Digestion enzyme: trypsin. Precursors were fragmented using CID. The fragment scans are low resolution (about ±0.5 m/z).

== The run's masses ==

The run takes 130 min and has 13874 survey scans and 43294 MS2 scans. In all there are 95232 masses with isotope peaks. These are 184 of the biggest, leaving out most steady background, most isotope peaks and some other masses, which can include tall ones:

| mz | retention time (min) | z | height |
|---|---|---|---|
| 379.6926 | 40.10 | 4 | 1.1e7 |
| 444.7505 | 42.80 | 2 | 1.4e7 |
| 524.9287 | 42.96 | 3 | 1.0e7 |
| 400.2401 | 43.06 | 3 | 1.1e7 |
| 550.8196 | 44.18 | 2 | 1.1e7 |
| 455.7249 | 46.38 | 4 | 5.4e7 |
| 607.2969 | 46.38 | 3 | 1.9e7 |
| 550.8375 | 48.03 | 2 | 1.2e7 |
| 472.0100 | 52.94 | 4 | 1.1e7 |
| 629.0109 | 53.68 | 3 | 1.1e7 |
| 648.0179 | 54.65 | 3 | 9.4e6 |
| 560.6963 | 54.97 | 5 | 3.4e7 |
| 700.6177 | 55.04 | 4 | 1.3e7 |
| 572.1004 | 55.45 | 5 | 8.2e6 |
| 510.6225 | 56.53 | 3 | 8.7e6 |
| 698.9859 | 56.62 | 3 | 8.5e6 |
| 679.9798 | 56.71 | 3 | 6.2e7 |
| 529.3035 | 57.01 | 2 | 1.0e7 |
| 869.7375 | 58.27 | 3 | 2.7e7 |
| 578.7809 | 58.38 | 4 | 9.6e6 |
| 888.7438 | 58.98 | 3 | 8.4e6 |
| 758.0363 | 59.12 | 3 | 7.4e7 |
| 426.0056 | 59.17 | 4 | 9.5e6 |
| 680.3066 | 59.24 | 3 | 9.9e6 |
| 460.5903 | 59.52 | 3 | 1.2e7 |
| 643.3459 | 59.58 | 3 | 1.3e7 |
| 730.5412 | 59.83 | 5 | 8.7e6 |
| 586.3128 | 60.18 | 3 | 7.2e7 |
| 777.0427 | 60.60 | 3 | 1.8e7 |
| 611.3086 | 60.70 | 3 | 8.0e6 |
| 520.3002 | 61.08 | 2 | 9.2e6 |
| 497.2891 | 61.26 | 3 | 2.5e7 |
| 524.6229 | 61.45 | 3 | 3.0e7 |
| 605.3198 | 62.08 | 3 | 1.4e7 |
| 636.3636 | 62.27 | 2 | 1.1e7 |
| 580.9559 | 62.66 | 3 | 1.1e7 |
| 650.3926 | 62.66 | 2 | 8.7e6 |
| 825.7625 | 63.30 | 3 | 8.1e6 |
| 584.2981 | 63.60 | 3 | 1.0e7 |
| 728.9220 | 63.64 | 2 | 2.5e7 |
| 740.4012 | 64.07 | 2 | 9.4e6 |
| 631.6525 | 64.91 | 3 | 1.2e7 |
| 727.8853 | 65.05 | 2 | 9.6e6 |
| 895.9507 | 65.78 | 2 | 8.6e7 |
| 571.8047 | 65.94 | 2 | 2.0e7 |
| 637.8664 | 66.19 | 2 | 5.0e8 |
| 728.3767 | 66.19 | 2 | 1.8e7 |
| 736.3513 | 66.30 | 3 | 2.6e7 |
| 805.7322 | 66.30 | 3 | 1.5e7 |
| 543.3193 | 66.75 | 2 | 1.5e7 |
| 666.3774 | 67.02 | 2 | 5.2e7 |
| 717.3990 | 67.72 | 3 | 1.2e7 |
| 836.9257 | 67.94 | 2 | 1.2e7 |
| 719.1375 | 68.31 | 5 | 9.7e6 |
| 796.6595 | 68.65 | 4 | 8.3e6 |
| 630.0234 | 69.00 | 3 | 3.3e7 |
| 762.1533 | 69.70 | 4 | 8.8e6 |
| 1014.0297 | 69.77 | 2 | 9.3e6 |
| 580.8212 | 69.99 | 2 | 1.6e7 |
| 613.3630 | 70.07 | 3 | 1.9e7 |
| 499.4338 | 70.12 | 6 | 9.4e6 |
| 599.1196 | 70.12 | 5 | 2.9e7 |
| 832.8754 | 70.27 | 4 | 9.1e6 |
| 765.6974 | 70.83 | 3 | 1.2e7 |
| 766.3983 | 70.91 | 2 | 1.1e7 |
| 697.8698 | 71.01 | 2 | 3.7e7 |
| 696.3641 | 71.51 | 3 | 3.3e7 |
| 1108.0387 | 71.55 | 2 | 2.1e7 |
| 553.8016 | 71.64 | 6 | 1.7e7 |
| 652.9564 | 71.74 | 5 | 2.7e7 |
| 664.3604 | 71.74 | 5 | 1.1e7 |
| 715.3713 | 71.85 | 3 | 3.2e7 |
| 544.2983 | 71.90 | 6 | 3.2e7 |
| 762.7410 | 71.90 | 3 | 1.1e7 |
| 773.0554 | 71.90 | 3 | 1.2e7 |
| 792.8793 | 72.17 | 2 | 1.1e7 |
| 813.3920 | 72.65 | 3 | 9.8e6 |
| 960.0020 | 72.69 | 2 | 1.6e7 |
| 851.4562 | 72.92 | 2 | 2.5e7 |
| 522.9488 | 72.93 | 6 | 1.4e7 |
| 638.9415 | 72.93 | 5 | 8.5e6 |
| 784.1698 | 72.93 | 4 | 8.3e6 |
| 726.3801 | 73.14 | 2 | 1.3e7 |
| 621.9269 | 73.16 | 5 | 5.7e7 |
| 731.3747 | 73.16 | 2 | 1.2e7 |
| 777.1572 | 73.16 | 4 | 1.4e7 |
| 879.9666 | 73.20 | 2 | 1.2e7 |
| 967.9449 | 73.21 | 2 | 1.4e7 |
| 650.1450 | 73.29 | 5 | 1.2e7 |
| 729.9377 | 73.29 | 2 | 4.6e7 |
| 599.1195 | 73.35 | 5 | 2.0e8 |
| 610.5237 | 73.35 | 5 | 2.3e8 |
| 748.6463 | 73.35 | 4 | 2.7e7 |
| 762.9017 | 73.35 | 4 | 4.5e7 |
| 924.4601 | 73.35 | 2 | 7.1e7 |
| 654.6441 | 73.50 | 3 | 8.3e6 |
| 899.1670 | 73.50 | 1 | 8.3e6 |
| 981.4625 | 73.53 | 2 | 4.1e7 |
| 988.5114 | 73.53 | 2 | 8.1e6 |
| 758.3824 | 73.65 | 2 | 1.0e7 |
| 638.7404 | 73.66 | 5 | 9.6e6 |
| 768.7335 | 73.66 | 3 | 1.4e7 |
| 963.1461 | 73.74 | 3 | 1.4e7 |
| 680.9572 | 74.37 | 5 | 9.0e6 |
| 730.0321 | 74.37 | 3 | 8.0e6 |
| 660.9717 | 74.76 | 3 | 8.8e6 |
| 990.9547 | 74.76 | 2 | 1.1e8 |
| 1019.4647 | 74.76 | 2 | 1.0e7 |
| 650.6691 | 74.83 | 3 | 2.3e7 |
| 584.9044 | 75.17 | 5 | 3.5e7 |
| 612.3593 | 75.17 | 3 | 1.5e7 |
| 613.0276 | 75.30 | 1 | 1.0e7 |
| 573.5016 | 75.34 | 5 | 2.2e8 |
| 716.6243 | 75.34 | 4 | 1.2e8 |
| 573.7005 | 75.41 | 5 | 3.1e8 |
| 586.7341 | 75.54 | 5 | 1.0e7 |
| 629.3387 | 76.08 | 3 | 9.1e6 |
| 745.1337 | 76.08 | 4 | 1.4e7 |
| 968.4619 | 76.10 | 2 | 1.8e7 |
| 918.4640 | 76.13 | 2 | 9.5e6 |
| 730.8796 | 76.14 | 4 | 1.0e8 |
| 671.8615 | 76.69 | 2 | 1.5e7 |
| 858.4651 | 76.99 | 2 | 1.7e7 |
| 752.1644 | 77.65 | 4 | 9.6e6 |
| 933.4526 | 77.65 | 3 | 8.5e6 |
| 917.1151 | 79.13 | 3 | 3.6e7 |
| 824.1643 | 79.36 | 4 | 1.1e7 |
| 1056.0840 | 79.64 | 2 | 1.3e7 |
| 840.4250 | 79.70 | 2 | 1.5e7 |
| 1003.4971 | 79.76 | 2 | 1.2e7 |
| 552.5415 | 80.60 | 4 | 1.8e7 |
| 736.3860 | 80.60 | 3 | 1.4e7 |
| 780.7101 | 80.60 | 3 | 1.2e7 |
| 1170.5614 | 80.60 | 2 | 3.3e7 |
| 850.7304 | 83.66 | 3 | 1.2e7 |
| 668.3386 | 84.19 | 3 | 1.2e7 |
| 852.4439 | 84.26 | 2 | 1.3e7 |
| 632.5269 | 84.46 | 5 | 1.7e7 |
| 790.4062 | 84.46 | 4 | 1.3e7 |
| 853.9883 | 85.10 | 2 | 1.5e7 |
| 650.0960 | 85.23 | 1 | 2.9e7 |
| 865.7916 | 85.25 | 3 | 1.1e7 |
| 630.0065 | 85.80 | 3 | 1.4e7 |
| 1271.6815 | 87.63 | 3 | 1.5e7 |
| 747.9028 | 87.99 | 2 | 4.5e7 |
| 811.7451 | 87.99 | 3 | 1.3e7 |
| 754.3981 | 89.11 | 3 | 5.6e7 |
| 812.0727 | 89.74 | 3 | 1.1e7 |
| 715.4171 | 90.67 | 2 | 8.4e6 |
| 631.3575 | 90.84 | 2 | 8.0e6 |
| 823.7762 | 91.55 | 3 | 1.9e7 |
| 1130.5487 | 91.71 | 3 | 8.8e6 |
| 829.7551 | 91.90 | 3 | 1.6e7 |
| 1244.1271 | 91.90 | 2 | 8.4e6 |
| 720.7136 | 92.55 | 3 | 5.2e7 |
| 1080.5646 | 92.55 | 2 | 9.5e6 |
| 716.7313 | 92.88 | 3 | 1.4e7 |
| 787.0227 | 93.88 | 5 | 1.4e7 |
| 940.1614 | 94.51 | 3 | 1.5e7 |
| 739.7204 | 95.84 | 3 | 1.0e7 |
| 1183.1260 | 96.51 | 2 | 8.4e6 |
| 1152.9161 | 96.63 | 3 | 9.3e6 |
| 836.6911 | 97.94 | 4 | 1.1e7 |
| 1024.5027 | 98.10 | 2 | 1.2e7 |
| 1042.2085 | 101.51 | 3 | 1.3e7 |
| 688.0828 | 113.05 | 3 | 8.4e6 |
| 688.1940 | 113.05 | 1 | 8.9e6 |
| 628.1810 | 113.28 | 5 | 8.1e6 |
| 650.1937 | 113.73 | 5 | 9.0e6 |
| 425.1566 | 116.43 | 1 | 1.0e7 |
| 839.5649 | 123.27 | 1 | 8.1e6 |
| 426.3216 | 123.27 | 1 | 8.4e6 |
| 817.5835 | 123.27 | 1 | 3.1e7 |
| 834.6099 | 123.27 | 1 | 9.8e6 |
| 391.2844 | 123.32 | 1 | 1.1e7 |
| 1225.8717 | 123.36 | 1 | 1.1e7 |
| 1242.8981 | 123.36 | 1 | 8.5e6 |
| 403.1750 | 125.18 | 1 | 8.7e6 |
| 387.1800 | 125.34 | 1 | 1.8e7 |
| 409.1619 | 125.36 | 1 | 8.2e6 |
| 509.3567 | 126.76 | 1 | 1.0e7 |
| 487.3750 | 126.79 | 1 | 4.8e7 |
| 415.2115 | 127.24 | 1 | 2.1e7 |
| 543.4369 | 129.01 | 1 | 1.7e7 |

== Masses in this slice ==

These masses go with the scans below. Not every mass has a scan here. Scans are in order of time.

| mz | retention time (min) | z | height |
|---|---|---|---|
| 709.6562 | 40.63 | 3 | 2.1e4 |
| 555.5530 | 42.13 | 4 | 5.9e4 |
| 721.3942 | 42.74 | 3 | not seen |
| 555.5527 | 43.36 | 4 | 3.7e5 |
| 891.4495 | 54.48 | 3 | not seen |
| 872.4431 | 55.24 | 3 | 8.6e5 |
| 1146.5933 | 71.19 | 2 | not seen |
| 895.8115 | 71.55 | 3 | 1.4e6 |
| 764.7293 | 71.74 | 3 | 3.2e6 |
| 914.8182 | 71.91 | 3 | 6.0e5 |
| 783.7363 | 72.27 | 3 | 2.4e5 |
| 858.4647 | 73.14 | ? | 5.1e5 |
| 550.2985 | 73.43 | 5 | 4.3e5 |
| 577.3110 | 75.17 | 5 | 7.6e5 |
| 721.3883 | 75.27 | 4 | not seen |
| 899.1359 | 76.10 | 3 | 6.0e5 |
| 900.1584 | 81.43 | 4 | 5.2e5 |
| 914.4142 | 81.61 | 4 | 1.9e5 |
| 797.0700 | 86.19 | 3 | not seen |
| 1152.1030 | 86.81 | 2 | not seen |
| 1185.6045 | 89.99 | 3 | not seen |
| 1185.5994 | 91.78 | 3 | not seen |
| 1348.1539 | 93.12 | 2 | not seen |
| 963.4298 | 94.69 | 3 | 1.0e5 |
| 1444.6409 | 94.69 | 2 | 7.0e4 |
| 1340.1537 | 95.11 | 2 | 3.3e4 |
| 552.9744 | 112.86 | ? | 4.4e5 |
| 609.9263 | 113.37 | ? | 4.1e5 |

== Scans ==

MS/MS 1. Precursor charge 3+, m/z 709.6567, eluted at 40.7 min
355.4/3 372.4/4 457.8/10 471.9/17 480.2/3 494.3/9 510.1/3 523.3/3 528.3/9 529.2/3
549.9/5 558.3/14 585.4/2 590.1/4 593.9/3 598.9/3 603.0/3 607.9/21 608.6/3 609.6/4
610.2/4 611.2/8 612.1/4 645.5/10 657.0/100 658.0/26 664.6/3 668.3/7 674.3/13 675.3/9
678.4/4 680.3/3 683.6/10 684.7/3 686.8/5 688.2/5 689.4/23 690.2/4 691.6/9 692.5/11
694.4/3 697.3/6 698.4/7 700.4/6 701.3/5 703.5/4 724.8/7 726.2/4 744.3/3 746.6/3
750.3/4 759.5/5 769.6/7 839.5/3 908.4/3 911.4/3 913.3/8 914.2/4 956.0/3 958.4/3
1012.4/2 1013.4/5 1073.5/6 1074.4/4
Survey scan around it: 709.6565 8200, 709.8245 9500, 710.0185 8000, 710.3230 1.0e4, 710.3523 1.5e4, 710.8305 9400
Putative IDs:
1. [Carbamidomethyl]-RFVFHNEQVYC[Carbamidomethyl]PDC[Carbamidomethyl]AK | 0.30
2. RFVFH[Carbamidomethyl]NEQVYC[Carbamidomethyl]PDC[Carbamidomethyl]AK | 0.10
Localization is not certain.
Peaks accounted for, taking the likeliest candidate:
ion	m/z
b7^2	494.3
b8^2	558.3
b9^2	607.9
b10^2	689.4
y11^2	692.5
b5	744.3
y6	750.3
y7	913.3
y7 iso1	914.2
y8	1012.4

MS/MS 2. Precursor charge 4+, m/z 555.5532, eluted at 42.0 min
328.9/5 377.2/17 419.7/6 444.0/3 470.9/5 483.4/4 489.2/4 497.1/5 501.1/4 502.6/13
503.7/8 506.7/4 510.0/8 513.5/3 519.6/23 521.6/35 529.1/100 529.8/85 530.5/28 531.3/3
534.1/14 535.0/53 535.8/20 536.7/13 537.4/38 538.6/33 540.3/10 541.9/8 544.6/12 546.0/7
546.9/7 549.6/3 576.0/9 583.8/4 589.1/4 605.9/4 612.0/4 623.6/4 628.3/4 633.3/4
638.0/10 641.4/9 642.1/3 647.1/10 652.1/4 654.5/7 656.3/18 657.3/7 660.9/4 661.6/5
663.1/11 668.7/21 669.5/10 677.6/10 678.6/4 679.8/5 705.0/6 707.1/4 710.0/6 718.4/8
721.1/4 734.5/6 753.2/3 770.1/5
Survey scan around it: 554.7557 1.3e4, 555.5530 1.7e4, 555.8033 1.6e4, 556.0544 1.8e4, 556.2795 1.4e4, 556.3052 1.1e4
Putative IDs: no confident match

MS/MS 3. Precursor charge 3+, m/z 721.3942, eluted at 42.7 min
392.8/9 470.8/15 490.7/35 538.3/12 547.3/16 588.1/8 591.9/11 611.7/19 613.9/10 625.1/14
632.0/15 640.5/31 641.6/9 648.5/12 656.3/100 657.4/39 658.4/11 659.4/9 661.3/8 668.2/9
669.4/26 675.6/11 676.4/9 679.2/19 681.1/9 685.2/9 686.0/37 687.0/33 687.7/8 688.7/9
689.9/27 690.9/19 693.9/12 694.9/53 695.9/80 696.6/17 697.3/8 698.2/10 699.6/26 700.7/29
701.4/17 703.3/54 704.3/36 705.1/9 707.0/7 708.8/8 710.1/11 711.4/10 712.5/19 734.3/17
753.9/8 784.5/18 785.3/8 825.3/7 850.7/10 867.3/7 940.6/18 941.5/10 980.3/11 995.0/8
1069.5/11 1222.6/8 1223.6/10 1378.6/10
Putative IDs:
1. RSHAEDLGNLEGVKPAVLTR | 0.90
Peaks accounted for:
ion	m/z
y7^2	392.8
y9^2	470.8
b9^2	490.7
b10-H2O^2	538.3
b10^2	547.3
y11^2	591.9
b11^2	611.7
b12^2 or y18^3	640.5
y6	656.3
y6 iso1	657.4
b6-NH3	679.2
b13^2	689.9
y14^2	734.3
b14^2	753.9
y7	784.5
y7 iso1	785.3
y9	940.6
y9 iso1	941.5
b9	980.3
y10	1069.5
b11	1222.6
b13	1378.6

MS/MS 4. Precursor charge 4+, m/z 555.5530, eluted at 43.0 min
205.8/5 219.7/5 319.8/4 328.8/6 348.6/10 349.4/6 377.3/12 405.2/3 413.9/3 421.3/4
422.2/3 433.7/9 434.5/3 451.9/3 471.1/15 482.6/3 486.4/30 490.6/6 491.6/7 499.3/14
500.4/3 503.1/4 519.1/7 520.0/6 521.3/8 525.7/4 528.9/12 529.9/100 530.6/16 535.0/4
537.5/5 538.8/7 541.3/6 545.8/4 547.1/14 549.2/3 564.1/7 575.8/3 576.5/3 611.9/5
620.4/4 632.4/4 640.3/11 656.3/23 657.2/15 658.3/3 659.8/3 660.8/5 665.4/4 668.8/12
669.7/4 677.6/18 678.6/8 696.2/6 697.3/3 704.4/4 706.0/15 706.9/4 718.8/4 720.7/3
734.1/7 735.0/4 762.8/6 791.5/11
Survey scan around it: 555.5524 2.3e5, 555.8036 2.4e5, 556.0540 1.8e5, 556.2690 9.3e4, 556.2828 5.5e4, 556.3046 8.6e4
Relative to scan 3, this peptide measures about 57.02 Da heavier. The peaks in common include that scan's y6. Moved by the same mass, divided by the ion's charge: scan 3's b11^2 to 640.3 (b12^2 here), y9^2 to 499.3.
Putative IDs:
1. RSHAEDLGNLEGVK[Carbamidomethyl]PAVLTR | 0.50
2. RSHAEDLGNLE[Carbamidomethyl]GVKPAVLTR | 0.10
3. [Carbamidomethyl]-RSHAEDLGNLEGVKPAVLTR | 0.05
Localization is not certain.
Peaks accounted for, taking the likeliest candidate:
ion	m/z
b6^2	348.6
b8^2	433.7
y8^2 or y13^3	471.1
y9^2	499.3
y15^3 or b10^2	547.1
b12^2	640.3
y6	656.3
y12^2	677.6
b6	696.2
b6 iso1	697.3
y13^2	706.0
b7-H2O	791.5

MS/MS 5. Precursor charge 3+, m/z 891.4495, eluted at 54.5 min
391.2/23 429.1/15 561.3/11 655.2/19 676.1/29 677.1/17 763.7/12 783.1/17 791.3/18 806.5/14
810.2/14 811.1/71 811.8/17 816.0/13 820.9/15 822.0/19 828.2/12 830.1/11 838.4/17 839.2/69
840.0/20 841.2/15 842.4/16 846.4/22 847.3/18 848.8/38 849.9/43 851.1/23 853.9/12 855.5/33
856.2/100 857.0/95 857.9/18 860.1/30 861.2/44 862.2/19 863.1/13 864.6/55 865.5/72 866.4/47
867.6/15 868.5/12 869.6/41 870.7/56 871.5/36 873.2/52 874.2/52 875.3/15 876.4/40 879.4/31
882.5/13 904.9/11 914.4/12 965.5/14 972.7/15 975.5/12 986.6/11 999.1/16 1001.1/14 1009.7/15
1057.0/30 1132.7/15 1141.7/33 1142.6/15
Putative IDs:
1. [Carbamidomethyl]-VDKGVVPLAGTDGETTTQGLDGLSER | 0.35
Peaks accounted for:
ion	m/z
y3	391.2
y5	561.3
b6	655.2
y6	676.1
y6 iso1	677.1
y8	846.4
b17^2	849.9
b8	865.5
b8 iso1	866.4
b18^2	914.4
b10-H2O	975.5
b20^2	999.1
y20^2	1009.7
b23-H2O^2	1132.7
b23^2	1141.7

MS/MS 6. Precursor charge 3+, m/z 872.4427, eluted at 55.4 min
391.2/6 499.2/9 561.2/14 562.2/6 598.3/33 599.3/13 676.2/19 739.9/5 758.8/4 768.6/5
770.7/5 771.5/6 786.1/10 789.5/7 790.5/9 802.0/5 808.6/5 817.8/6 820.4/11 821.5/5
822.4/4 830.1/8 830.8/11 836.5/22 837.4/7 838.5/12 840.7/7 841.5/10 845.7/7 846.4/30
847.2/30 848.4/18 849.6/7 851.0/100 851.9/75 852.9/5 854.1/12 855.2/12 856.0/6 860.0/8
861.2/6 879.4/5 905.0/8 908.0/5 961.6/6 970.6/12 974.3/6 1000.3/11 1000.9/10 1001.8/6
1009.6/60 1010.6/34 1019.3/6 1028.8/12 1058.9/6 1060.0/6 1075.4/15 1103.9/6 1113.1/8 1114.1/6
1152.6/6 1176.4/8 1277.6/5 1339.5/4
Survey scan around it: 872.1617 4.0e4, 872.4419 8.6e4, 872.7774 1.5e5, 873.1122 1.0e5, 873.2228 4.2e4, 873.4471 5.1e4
Putative IDs:
1. VDKGVVPLAGTDGETTTQGLDGLSER | 0.99
Peaks accounted for:
ion	m/z
y3	391.2
b5	499.2
y5	561.2
y5 iso1	562.2
b6	598.3
b6 iso1	599.3
y6	676.2
y8	846.4
y17-H2O^2	860.0
b9	879.4
b19-H2O^2	905.0
b20^2	970.6
y9	974.3
y20-NH3^2 or y20-H2O^2	1000.9
y20^2	1009.6
y21^2	1058.9
y10	1075.4
b23^2	1113.1
b12	1152.6
y11	1176.4
y12	1277.6

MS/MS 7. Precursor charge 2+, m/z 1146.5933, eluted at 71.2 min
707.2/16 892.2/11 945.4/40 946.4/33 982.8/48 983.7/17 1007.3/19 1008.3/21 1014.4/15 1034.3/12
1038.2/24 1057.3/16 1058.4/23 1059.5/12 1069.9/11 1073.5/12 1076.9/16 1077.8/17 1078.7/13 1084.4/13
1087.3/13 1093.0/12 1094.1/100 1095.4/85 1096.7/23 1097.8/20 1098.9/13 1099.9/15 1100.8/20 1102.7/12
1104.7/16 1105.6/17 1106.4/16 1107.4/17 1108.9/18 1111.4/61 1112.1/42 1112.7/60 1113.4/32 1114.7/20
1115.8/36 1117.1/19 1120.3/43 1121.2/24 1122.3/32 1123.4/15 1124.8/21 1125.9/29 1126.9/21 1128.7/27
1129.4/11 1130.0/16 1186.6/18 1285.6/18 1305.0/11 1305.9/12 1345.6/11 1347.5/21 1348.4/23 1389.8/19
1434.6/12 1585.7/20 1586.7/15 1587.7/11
Putative IDs:
1. HGGAVGIDGQDVQLPFLQGDLR | 0.90
Peaks accounted for:
ion	m/z
b8	707.2
b10	892.2
y8	945.4
b11	1007.3
y9	1058.4
y9 iso1	1059.5
y10	1186.6
y11	1285.6
b14	1347.5
y14	1585.7
y14 iso1	1586.7

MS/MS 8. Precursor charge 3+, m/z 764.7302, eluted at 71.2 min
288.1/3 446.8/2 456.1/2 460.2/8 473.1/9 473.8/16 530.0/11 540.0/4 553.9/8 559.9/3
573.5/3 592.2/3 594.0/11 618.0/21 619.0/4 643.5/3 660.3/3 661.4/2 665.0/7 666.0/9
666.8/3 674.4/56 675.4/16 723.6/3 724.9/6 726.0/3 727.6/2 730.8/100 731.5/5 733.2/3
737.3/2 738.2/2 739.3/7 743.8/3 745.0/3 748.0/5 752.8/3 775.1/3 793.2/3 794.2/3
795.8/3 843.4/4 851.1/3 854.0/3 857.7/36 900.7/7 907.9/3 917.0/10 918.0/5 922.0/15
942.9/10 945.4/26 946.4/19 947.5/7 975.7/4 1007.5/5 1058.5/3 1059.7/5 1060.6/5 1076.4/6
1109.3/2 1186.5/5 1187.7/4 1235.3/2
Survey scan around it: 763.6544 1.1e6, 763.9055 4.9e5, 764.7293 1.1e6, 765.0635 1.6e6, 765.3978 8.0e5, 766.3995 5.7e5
Same neutral mass as scan 7, at another charge and at about the same time. The peaks in common include scan 7's b11, y9 and y10.
Putative IDs:
1. HGGAVGIDGQDVQLPFLQGDLR | 0.99
Peaks accounted for:
ion	m/z
y2	288.1
y4	460.2
y8^2	473.1
y9^2	530.0
b12^2	553.9
b7	592.2
y10^2	594.0
b13^2	618.0
y11^2	643.5
b14^2	674.4
b18^2	917.0
y8 or b19^2	945.4
b11	1007.5
y9	1058.5
y10	1186.5
y10 iso1	1187.7

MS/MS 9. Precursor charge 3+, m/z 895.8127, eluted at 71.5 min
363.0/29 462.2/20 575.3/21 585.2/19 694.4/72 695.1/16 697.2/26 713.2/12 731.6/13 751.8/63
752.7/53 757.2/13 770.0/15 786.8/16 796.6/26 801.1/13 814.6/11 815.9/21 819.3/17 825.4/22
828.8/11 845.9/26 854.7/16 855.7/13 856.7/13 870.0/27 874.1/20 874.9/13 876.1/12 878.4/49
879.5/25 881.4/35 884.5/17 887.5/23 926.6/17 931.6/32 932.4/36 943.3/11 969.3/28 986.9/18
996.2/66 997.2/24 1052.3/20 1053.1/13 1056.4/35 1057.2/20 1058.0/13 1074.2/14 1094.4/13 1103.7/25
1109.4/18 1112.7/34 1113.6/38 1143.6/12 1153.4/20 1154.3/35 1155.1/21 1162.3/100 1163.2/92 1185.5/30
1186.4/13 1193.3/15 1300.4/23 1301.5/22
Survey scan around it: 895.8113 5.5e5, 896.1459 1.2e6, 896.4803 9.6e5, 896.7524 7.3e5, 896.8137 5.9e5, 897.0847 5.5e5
Putative IDs:
1. RITTIQGPEPGALQEYEQVLVSTR | 0.90
Peaks accounted for:
ion	m/z
y3	363.0
y4	462.2
y5	575.3
b5	585.2
b6	713.2
b15^2 or y14^2	796.6
b16^2	878.4
y8	931.6
y18^2	986.9
b9	996.2
b9 iso1	997.2
b19^2	1056.4
y9	1094.4
b20^2	1112.7
b21^2	1162.3

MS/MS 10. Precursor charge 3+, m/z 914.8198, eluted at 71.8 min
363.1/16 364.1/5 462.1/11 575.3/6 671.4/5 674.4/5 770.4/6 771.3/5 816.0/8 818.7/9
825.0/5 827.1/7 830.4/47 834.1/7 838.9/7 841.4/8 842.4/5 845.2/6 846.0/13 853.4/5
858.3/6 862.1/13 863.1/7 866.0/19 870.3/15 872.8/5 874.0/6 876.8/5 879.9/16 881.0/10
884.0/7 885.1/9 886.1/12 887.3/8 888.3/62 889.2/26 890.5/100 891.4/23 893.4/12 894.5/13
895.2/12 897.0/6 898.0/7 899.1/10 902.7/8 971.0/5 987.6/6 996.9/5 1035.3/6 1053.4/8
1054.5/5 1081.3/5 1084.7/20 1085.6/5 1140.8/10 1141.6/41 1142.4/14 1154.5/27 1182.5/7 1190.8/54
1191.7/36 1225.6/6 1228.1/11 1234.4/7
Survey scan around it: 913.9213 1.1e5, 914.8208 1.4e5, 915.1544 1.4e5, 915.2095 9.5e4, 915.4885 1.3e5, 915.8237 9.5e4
Putative IDs:
1. [Carbamidomethyl]-RITTIQGPEPGALQEYEQVLVSTR | 0.35
Peaks accounted for:
ion	m/z
y3	363.1
y3 iso1	364.1
y4	462.1
y5	575.3
y6	674.4
b6	770.4
b15^2	825.0
b17^2	971.0
b9	1053.4
b9 iso1	1054.5
b19^2	1084.7
b20^2	1141.6
b21^2	1190.8
b22^2	1234.4

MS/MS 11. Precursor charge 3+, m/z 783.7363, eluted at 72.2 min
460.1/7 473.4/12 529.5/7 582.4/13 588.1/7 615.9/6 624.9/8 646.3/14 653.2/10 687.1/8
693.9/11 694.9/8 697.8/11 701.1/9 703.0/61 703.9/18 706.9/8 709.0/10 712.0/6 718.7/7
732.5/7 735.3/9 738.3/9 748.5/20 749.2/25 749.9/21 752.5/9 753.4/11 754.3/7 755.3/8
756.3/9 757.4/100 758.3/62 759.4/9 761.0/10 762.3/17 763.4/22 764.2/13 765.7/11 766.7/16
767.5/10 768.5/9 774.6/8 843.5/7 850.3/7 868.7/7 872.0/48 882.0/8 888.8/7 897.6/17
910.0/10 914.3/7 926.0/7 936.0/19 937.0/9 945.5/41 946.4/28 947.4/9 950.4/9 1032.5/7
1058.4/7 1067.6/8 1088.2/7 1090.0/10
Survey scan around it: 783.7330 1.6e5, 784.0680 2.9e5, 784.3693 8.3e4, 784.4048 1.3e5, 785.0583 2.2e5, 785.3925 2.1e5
Putative IDs:
1. [Carbamidomethyl]-HGGAVGIDGQDVQLPFLQGDLR | 0.30
2. H[Carbamidomethyl]GGAVGIDGQDVQLPFLQGDLR | 0.05
Localization is not certain.
Peaks accounted for, taking the likeliest candidate:
ion	m/z
y4	460.1
y8^2	473.4
b12^2	582.4
b13^2	646.3
y12^2	701.1
b14^2	703.0
y17^2	936.0
y8	945.5
y8 iso1	946.4
y9	1058.4
b21^2	1088.2

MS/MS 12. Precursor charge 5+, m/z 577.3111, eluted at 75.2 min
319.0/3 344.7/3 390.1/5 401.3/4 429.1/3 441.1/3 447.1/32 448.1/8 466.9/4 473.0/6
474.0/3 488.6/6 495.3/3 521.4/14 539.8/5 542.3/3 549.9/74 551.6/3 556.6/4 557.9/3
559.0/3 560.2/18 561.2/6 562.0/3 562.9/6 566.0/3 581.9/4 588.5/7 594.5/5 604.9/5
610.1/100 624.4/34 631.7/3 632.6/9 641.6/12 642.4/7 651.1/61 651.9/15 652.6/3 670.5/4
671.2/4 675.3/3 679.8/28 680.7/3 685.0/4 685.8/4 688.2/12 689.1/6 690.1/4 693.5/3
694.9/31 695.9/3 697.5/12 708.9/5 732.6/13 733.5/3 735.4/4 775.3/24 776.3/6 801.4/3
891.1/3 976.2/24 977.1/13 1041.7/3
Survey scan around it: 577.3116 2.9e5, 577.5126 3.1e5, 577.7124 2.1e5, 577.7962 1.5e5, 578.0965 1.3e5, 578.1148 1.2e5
Putative IDs:
1. SRPHENVVVSPHGIASILGMLQLGADGK | 0.90
Peaks accounted for:
ion	m/z
y3	319.0
y4	390.1
y5	447.1
y5 iso1	448.1
y6	560.2
y6 iso1	561.2
b19^3	651.1
y7	688.2
y7 iso1	689.1
b20^3	694.9
b21^3	732.6
b22^3	775.3
y8	801.4
b19^2	976.2

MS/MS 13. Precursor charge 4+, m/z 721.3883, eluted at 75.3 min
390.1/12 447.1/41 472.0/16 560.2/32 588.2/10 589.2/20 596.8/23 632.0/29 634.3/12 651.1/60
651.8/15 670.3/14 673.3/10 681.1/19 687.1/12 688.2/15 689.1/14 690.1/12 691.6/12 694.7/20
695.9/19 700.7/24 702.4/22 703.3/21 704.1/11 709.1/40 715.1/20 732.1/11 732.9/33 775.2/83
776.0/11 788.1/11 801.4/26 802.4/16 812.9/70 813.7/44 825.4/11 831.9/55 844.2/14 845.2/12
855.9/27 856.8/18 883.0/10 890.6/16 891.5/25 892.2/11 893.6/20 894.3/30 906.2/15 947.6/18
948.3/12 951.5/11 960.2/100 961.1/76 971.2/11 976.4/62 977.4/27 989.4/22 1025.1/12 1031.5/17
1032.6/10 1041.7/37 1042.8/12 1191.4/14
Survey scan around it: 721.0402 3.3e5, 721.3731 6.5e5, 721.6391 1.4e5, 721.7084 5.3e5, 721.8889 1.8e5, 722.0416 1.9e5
Same neutral mass as scan 12, at another charge and at about the same time. Recurring here: that scan's b19^2, b19^3, b22^3, y4, y5, y6, y7 and y8.
Putative IDs:
1. SRPHENVVVSPHGIASILGMLQLGADGK | 0.99
Peaks accounted for:
ion	m/z
y4	390.1
y5	447.1
y6	560.2
b5-H2O	589.2
b19^3	651.1
b12^2 or y7-H2O	670.3
y14^2	687.1
y7	688.2
b22^3	775.2
y8	801.4
y8 iso1	802.4
b23^3	812.9
b24^3 or y17-H2O^2	831.9
b18^2	947.6
b19^2	976.4
y10	989.4
b20^2	1041.7

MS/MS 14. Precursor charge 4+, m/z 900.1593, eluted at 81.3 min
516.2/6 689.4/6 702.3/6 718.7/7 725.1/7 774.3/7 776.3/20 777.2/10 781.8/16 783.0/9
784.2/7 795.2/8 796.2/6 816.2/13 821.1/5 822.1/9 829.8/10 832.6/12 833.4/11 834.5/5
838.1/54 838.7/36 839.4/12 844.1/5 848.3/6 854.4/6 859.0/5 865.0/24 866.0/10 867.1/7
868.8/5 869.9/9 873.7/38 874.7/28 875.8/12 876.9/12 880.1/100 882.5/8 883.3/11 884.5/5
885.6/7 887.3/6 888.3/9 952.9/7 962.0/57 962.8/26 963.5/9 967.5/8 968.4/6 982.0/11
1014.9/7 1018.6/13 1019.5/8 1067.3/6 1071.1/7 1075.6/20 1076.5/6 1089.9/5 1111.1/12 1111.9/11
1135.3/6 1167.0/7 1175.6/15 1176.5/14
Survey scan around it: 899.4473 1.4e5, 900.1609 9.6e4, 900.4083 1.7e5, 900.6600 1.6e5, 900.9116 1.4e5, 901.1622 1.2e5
Putative IDs:
1. KADYQAVDDEIEANIEEIDANEEDIDDGFRR | 0.90
Peaks accounted for:
ion	m/z
b12^2	689.4
b7	776.3
b7 iso1	777.2
b14^2	781.8
b15^2	838.1
y22^3	865.0
y16^2	962.0
b17^2	967.5
y17^2	1018.6
y18^2	1075.6
y19^2	1111.1
y20^2	1175.6

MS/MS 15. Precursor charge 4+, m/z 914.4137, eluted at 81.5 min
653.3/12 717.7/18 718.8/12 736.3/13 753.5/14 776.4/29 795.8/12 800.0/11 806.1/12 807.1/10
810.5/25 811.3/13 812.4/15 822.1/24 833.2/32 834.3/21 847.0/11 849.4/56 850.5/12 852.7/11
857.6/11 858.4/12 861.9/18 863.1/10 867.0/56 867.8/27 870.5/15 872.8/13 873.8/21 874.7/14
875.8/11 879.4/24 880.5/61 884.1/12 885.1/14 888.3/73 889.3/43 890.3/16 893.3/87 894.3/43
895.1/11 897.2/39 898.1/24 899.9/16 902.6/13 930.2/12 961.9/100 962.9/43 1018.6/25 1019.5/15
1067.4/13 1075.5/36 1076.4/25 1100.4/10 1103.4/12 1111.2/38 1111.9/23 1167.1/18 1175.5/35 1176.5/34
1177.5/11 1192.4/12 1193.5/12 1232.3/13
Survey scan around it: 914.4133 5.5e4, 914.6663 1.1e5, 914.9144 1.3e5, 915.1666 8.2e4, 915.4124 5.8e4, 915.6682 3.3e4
Putative IDs: no peptide assigned

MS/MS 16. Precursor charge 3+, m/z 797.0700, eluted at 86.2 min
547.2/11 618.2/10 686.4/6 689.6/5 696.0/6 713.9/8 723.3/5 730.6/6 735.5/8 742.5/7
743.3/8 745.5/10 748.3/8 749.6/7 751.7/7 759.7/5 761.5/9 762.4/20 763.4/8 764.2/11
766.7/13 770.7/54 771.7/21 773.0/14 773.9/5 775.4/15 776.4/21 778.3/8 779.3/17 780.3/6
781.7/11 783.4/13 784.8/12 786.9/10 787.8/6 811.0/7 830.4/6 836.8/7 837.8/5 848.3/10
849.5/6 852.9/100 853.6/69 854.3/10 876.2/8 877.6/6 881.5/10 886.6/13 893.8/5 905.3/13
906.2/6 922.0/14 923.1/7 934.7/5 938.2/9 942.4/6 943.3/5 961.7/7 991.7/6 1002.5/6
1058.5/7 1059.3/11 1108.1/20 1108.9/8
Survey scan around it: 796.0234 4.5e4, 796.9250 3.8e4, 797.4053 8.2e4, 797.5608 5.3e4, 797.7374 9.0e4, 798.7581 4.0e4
Putative IDs:
1. ATGSEREAQAEQLLGMVAC[Carbamidomethyl]LVR | 0.99
Peaks accounted for:
ion	m/z
y4	547.2
y5	618.2
b14^2	743.3
b15-H2O^2	762.4
b16^2	836.8
y7	848.3
y7 iso1	849.5
b17^2	886.6
y8	905.3
y8 iso1	906.2
b18^2	922.0
b20^2	1058.5
b21^2	1108.1

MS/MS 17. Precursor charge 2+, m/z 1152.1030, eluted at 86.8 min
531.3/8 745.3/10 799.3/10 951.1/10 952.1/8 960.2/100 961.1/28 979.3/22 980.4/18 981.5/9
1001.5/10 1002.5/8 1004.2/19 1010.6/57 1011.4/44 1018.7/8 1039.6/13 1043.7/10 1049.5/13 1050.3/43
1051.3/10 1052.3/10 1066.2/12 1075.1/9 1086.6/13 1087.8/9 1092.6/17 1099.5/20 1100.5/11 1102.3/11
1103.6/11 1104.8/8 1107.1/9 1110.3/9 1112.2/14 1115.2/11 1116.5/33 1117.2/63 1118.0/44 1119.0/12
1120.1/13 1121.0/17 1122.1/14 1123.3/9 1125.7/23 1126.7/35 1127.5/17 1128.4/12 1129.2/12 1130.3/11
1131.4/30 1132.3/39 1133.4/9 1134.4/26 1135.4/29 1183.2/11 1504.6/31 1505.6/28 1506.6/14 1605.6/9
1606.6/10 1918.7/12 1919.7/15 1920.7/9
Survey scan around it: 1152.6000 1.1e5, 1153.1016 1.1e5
Putative IDs:
1. [Carbamidomethyl]-LLTPTDTPEWLSFDVTGVVR | 0.40
Peaks accounted for:
ion	m/z
y5	531.3
y7	745.3
b7	799.3
y17^2	960.2
y9	979.3
y18^2	1010.6
y10	1092.6
y13	1504.6
y13 iso1	1505.6
y14	1605.6
y14 iso1	1606.6
y17	1918.7
y17 iso1	1919.7

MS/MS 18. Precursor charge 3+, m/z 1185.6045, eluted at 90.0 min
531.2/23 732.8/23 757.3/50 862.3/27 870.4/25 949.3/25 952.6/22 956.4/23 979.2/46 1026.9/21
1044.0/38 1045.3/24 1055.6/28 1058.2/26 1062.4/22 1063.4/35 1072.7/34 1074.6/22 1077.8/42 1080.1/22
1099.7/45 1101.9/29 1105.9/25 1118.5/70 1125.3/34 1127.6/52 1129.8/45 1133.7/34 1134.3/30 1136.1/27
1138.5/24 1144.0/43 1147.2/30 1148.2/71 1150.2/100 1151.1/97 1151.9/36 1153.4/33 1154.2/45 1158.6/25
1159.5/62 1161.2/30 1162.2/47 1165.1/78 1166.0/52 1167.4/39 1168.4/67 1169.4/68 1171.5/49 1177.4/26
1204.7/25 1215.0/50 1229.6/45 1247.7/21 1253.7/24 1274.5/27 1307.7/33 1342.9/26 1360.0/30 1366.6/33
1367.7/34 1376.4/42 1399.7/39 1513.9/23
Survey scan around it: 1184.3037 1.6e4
Putative IDs:
1. [Carbamidomethyl]-DVLFLKDC[Carbamidomethyl]VGPEVENAC[Carbamidomethyl]ANPAAGTVILLENLR | 0.30
Peaks accounted for:
ion	m/z
y4	531.2
y6	757.3
y7	870.4
y18^2	949.3
y8-NH3	952.6
y20^2	1063.4
y10 or y21^2	1127.6
b20^2	1144.0
y23^2 or b10	1204.7
b22^2	1215.0
y13	1366.6
y13 iso1	1367.7
b26^2	1399.7

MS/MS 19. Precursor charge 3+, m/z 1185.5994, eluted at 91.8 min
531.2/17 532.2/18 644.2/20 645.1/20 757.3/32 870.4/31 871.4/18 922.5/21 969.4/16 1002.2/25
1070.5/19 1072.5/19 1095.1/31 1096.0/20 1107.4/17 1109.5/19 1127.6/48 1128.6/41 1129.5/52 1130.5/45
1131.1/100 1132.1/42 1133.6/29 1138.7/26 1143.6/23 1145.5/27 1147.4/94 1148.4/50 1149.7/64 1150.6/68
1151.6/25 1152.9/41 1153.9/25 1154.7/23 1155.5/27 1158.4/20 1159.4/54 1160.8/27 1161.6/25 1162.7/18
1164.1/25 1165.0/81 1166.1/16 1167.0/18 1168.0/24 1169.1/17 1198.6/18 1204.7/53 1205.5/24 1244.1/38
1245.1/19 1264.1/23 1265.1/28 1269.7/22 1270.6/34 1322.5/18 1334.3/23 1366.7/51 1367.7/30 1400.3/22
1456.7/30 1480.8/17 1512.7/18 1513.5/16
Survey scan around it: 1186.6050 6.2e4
Putative IDs:
1. [Carbamidomethyl]-DVLFLKDC[Carbamidomethyl]VGPEVENAC[Carbamidomethyl]ANPAAGTVILLENLR | 0.35
2. DVLFLKDC[Carbamidomethyl]VGPEVE[Carbamidomethyl]NAC[Carbamidomethyl]ANPAAGTVILLENLR | 0.05
3. DVLFLKDC[Carbamidomethyl]VGPE[Carbamidomethyl]VENAC[Carbamidomethyl]ANPAAGTVILLENLR | 0.05
Localization is not certain.
Peaks accounted for, taking the likeliest candidate:
ion	m/z
y4	531.2
b4	532.2
y5	644.2
y6	757.3
y7	870.4
y7 iso1	871.4
b16^2	922.5
y8	969.4
b17^2	1002.2
y9	1070.5
b19^2	1095.1
y10	1127.6
y10 iso1	1128.6
b9-H2O	1129.5
b9-H2O iso1	1130.5
b20^2	1143.6
b9	1147.4
b9 iso1	1148.4
y22-H2O^2	1167.0
y11	1198.6
y23^2	1204.7
y12	1269.7
y25^2 or b25-H2O^2	1334.3
y13	1366.7
y13 iso1	1367.7
b27^2	1456.7
y14	1480.8

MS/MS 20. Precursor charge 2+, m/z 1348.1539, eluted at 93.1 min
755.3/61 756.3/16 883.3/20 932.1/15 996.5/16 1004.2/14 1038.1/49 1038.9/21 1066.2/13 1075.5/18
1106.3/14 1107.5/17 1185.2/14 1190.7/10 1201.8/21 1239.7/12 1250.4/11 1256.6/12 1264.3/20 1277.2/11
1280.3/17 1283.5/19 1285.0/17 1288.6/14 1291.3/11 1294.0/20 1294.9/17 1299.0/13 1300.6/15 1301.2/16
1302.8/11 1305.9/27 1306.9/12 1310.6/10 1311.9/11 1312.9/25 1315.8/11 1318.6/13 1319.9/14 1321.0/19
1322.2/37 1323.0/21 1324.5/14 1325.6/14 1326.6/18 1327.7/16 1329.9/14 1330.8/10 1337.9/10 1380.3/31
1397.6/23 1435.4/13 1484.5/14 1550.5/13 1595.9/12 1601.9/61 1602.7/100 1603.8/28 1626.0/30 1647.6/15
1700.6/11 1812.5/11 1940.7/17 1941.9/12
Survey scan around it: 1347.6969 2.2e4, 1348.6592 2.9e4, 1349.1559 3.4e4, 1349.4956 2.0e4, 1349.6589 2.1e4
Putative IDs:
1. M[Oxidation]SEQLNDLTYDMEILQPLLEQR | 0.85
Peaks accounted for:
ion	m/z
y6	755.3
y6 iso1	756.3
y7	883.3
y8	996.5
b11	1326.6
b11 iso1	1327.7
y12	1484.5
y13	1647.6
b15	1812.5
b16	1940.7

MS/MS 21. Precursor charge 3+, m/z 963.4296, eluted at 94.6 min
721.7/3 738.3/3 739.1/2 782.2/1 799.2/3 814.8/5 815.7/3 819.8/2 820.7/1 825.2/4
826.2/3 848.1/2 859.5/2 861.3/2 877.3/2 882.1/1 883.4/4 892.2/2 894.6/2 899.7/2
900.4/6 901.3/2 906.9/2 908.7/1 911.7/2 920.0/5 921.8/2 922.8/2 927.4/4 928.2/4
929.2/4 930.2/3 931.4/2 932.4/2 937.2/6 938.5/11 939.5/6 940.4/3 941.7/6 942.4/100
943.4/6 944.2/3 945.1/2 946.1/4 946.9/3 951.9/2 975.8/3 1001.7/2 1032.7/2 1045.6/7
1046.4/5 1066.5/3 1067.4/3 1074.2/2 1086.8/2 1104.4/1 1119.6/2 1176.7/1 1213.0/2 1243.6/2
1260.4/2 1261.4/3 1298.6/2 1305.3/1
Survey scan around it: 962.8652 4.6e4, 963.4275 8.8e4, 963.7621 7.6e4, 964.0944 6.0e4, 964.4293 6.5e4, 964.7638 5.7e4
Putative IDs:
1. STDYANFYQGLWDC[Carbamidomethyl]TGALSDELSFK | 0.90
Peaks accounted for:
ion	m/z
y6	738.3
b7	799.2
y14^2	814.8
y7	825.2
y8	938.5
y8 iso1	939.5
y18^2	1045.6
y10	1066.5

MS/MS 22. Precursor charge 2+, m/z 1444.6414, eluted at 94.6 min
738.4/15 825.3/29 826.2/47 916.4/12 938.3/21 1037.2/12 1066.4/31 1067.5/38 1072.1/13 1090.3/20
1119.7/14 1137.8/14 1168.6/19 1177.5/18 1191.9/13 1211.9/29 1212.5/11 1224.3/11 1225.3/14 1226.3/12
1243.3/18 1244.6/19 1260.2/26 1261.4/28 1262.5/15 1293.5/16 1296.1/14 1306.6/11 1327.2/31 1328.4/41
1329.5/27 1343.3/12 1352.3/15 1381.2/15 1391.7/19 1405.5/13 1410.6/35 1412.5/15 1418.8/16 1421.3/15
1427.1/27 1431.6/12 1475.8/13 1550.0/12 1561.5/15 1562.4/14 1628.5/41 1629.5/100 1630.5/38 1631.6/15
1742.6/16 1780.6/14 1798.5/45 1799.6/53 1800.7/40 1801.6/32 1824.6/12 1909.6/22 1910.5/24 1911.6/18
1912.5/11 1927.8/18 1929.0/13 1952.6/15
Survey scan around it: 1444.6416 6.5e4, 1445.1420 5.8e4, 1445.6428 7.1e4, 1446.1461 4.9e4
Same neutral mass as scan 21, at another charge and at about the same time. Shared peaks include that scan's y7, y8 and y10.
Putative IDs:
1. STDYANFYQGLWDC[Carbamidomethyl]TGALSDELSFK | 0.90
Peaks accounted for:
ion	m/z
y7	825.3
y8	938.3
y10	1066.4
b9-H2O	1072.1
b9	1090.3
b11-NH3	1243.3
b11	1260.2
y12	1327.2
b13	1561.5
b13 iso1	1562.4
y14	1628.5
y16-H2O	1780.6
y16	1798.5
y16 iso1	1799.6
y17-NH3	1909.6
y17-NH3 iso1	1910.5

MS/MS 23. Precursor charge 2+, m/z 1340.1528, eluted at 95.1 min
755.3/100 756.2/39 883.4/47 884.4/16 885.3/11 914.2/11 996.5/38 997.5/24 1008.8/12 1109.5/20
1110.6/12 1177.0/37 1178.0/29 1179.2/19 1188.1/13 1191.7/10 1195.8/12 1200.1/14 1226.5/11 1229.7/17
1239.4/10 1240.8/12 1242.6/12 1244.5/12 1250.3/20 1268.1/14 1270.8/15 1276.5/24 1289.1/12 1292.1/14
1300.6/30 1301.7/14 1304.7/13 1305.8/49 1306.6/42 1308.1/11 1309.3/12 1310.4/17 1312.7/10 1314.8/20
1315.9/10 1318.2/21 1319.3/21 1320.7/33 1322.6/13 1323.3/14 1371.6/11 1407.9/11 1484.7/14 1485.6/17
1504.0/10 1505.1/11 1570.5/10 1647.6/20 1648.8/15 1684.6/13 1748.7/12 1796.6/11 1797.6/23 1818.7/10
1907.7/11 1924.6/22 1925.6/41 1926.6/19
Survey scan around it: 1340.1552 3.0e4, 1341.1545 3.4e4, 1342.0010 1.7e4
Relative to scan 20, the neutral mass is about 16.00 Da lighter. Recurring here: scan 20's y6, y7, y8, y12 and y13. Shifted by that mass: scan 20's b11 to 1310.4, b15 to 1796.6, b16 to 1924.6.
Putative IDs:
1. MSEQLNDLTYDMEILQPLLEQR | 0.90
Peaks accounted for:
ion	m/z
y6	755.3
y6 iso1	756.2
y7	883.4
y7 iso1	884.4
b8-NH3	914.2
y8	996.5
y8 iso1	997.5
y9	1109.5
y9 iso1	1110.6
b11	1310.4
y12	1484.7
b13	1570.5
y13	1647.6
y13 iso1	1648.8
y14	1748.7
b15	1796.6
b16-NH3	1907.7
b16	1924.6

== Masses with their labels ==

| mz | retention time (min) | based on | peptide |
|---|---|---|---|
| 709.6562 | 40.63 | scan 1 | [Carbamidomethyl]-RFVFHNEQVYC[Carbamidomethyl]PDC[Carbamidomethyl]AK (only a guess) |
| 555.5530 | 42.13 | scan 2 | unknown |
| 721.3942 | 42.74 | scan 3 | RSHAEDLGNLEGVKPAVLTR |
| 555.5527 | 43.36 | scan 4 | RSHAEDLGNLEGVK[Carbamidomethyl]PAVLTR (uncertain) |
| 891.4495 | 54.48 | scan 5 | [Carbamidomethyl]-VDKGVVPLAGTDGETTTQGLDGLSER (only a guess) |
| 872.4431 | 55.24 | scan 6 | VDKGVVPLAGTDGETTTQGLDGLSER |
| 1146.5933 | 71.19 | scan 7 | HGGAVGIDGQDVQLPFLQGDLR |
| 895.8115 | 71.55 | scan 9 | RITTIQGPEPGALQEYEQVLVSTR |
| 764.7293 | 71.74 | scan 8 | HGGAVGIDGQDVQLPFLQGDLR |
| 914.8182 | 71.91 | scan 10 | [Carbamidomethyl]-RITTIQGPEPGALQEYEQVLVSTR (only a guess) |
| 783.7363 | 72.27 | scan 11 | [Carbamidomethyl]-HGGAVGIDGQDVQLPFLQGDLR (only a guess) |
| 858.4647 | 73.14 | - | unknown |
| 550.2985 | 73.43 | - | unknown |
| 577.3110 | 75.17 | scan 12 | SRPHENVVVSPHGIASILGMLQLGADGK |
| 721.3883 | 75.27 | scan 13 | SRPHENVVVSPHGIASILGMLQLGADGK |
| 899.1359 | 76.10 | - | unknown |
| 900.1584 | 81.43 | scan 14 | KADYQAVDDEIEANIEEIDANEEDIDDGFRR |
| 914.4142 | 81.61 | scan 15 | unknown |
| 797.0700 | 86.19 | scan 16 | ATGSEREAQAEQLLGMVAC[Carbamidomethyl]LVR |
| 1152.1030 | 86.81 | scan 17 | [Carbamidomethyl]-LLTPTDTPEWLSFDVTGVVR (only a guess) |
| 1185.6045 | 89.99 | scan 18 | [Carbamidomethyl]-DVLFLKDC[Carbamidomethyl]VGPEVENAC[Carbamidomethyl]ANPAAGTVILLENLR (only a guess) |
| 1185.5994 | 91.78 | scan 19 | [Carbamidomethyl]-DVLFLKDC[Carbamidomethyl]VGPEVENAC[Carbamidomethyl]ANPAAGTVILLENLR (only a guess) |
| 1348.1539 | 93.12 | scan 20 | M[Oxidation]SEQLNDLTYDMEILQPLLEQR |
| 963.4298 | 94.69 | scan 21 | STDYANFYQGLWDC[Carbamidomethyl]TGALSDELSFK |
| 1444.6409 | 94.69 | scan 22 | STDYANFYQGLWDC[Carbamidomethyl]TGALSDELSFK |
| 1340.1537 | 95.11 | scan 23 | MSEQLNDLTYDMEILQPLLEQR |
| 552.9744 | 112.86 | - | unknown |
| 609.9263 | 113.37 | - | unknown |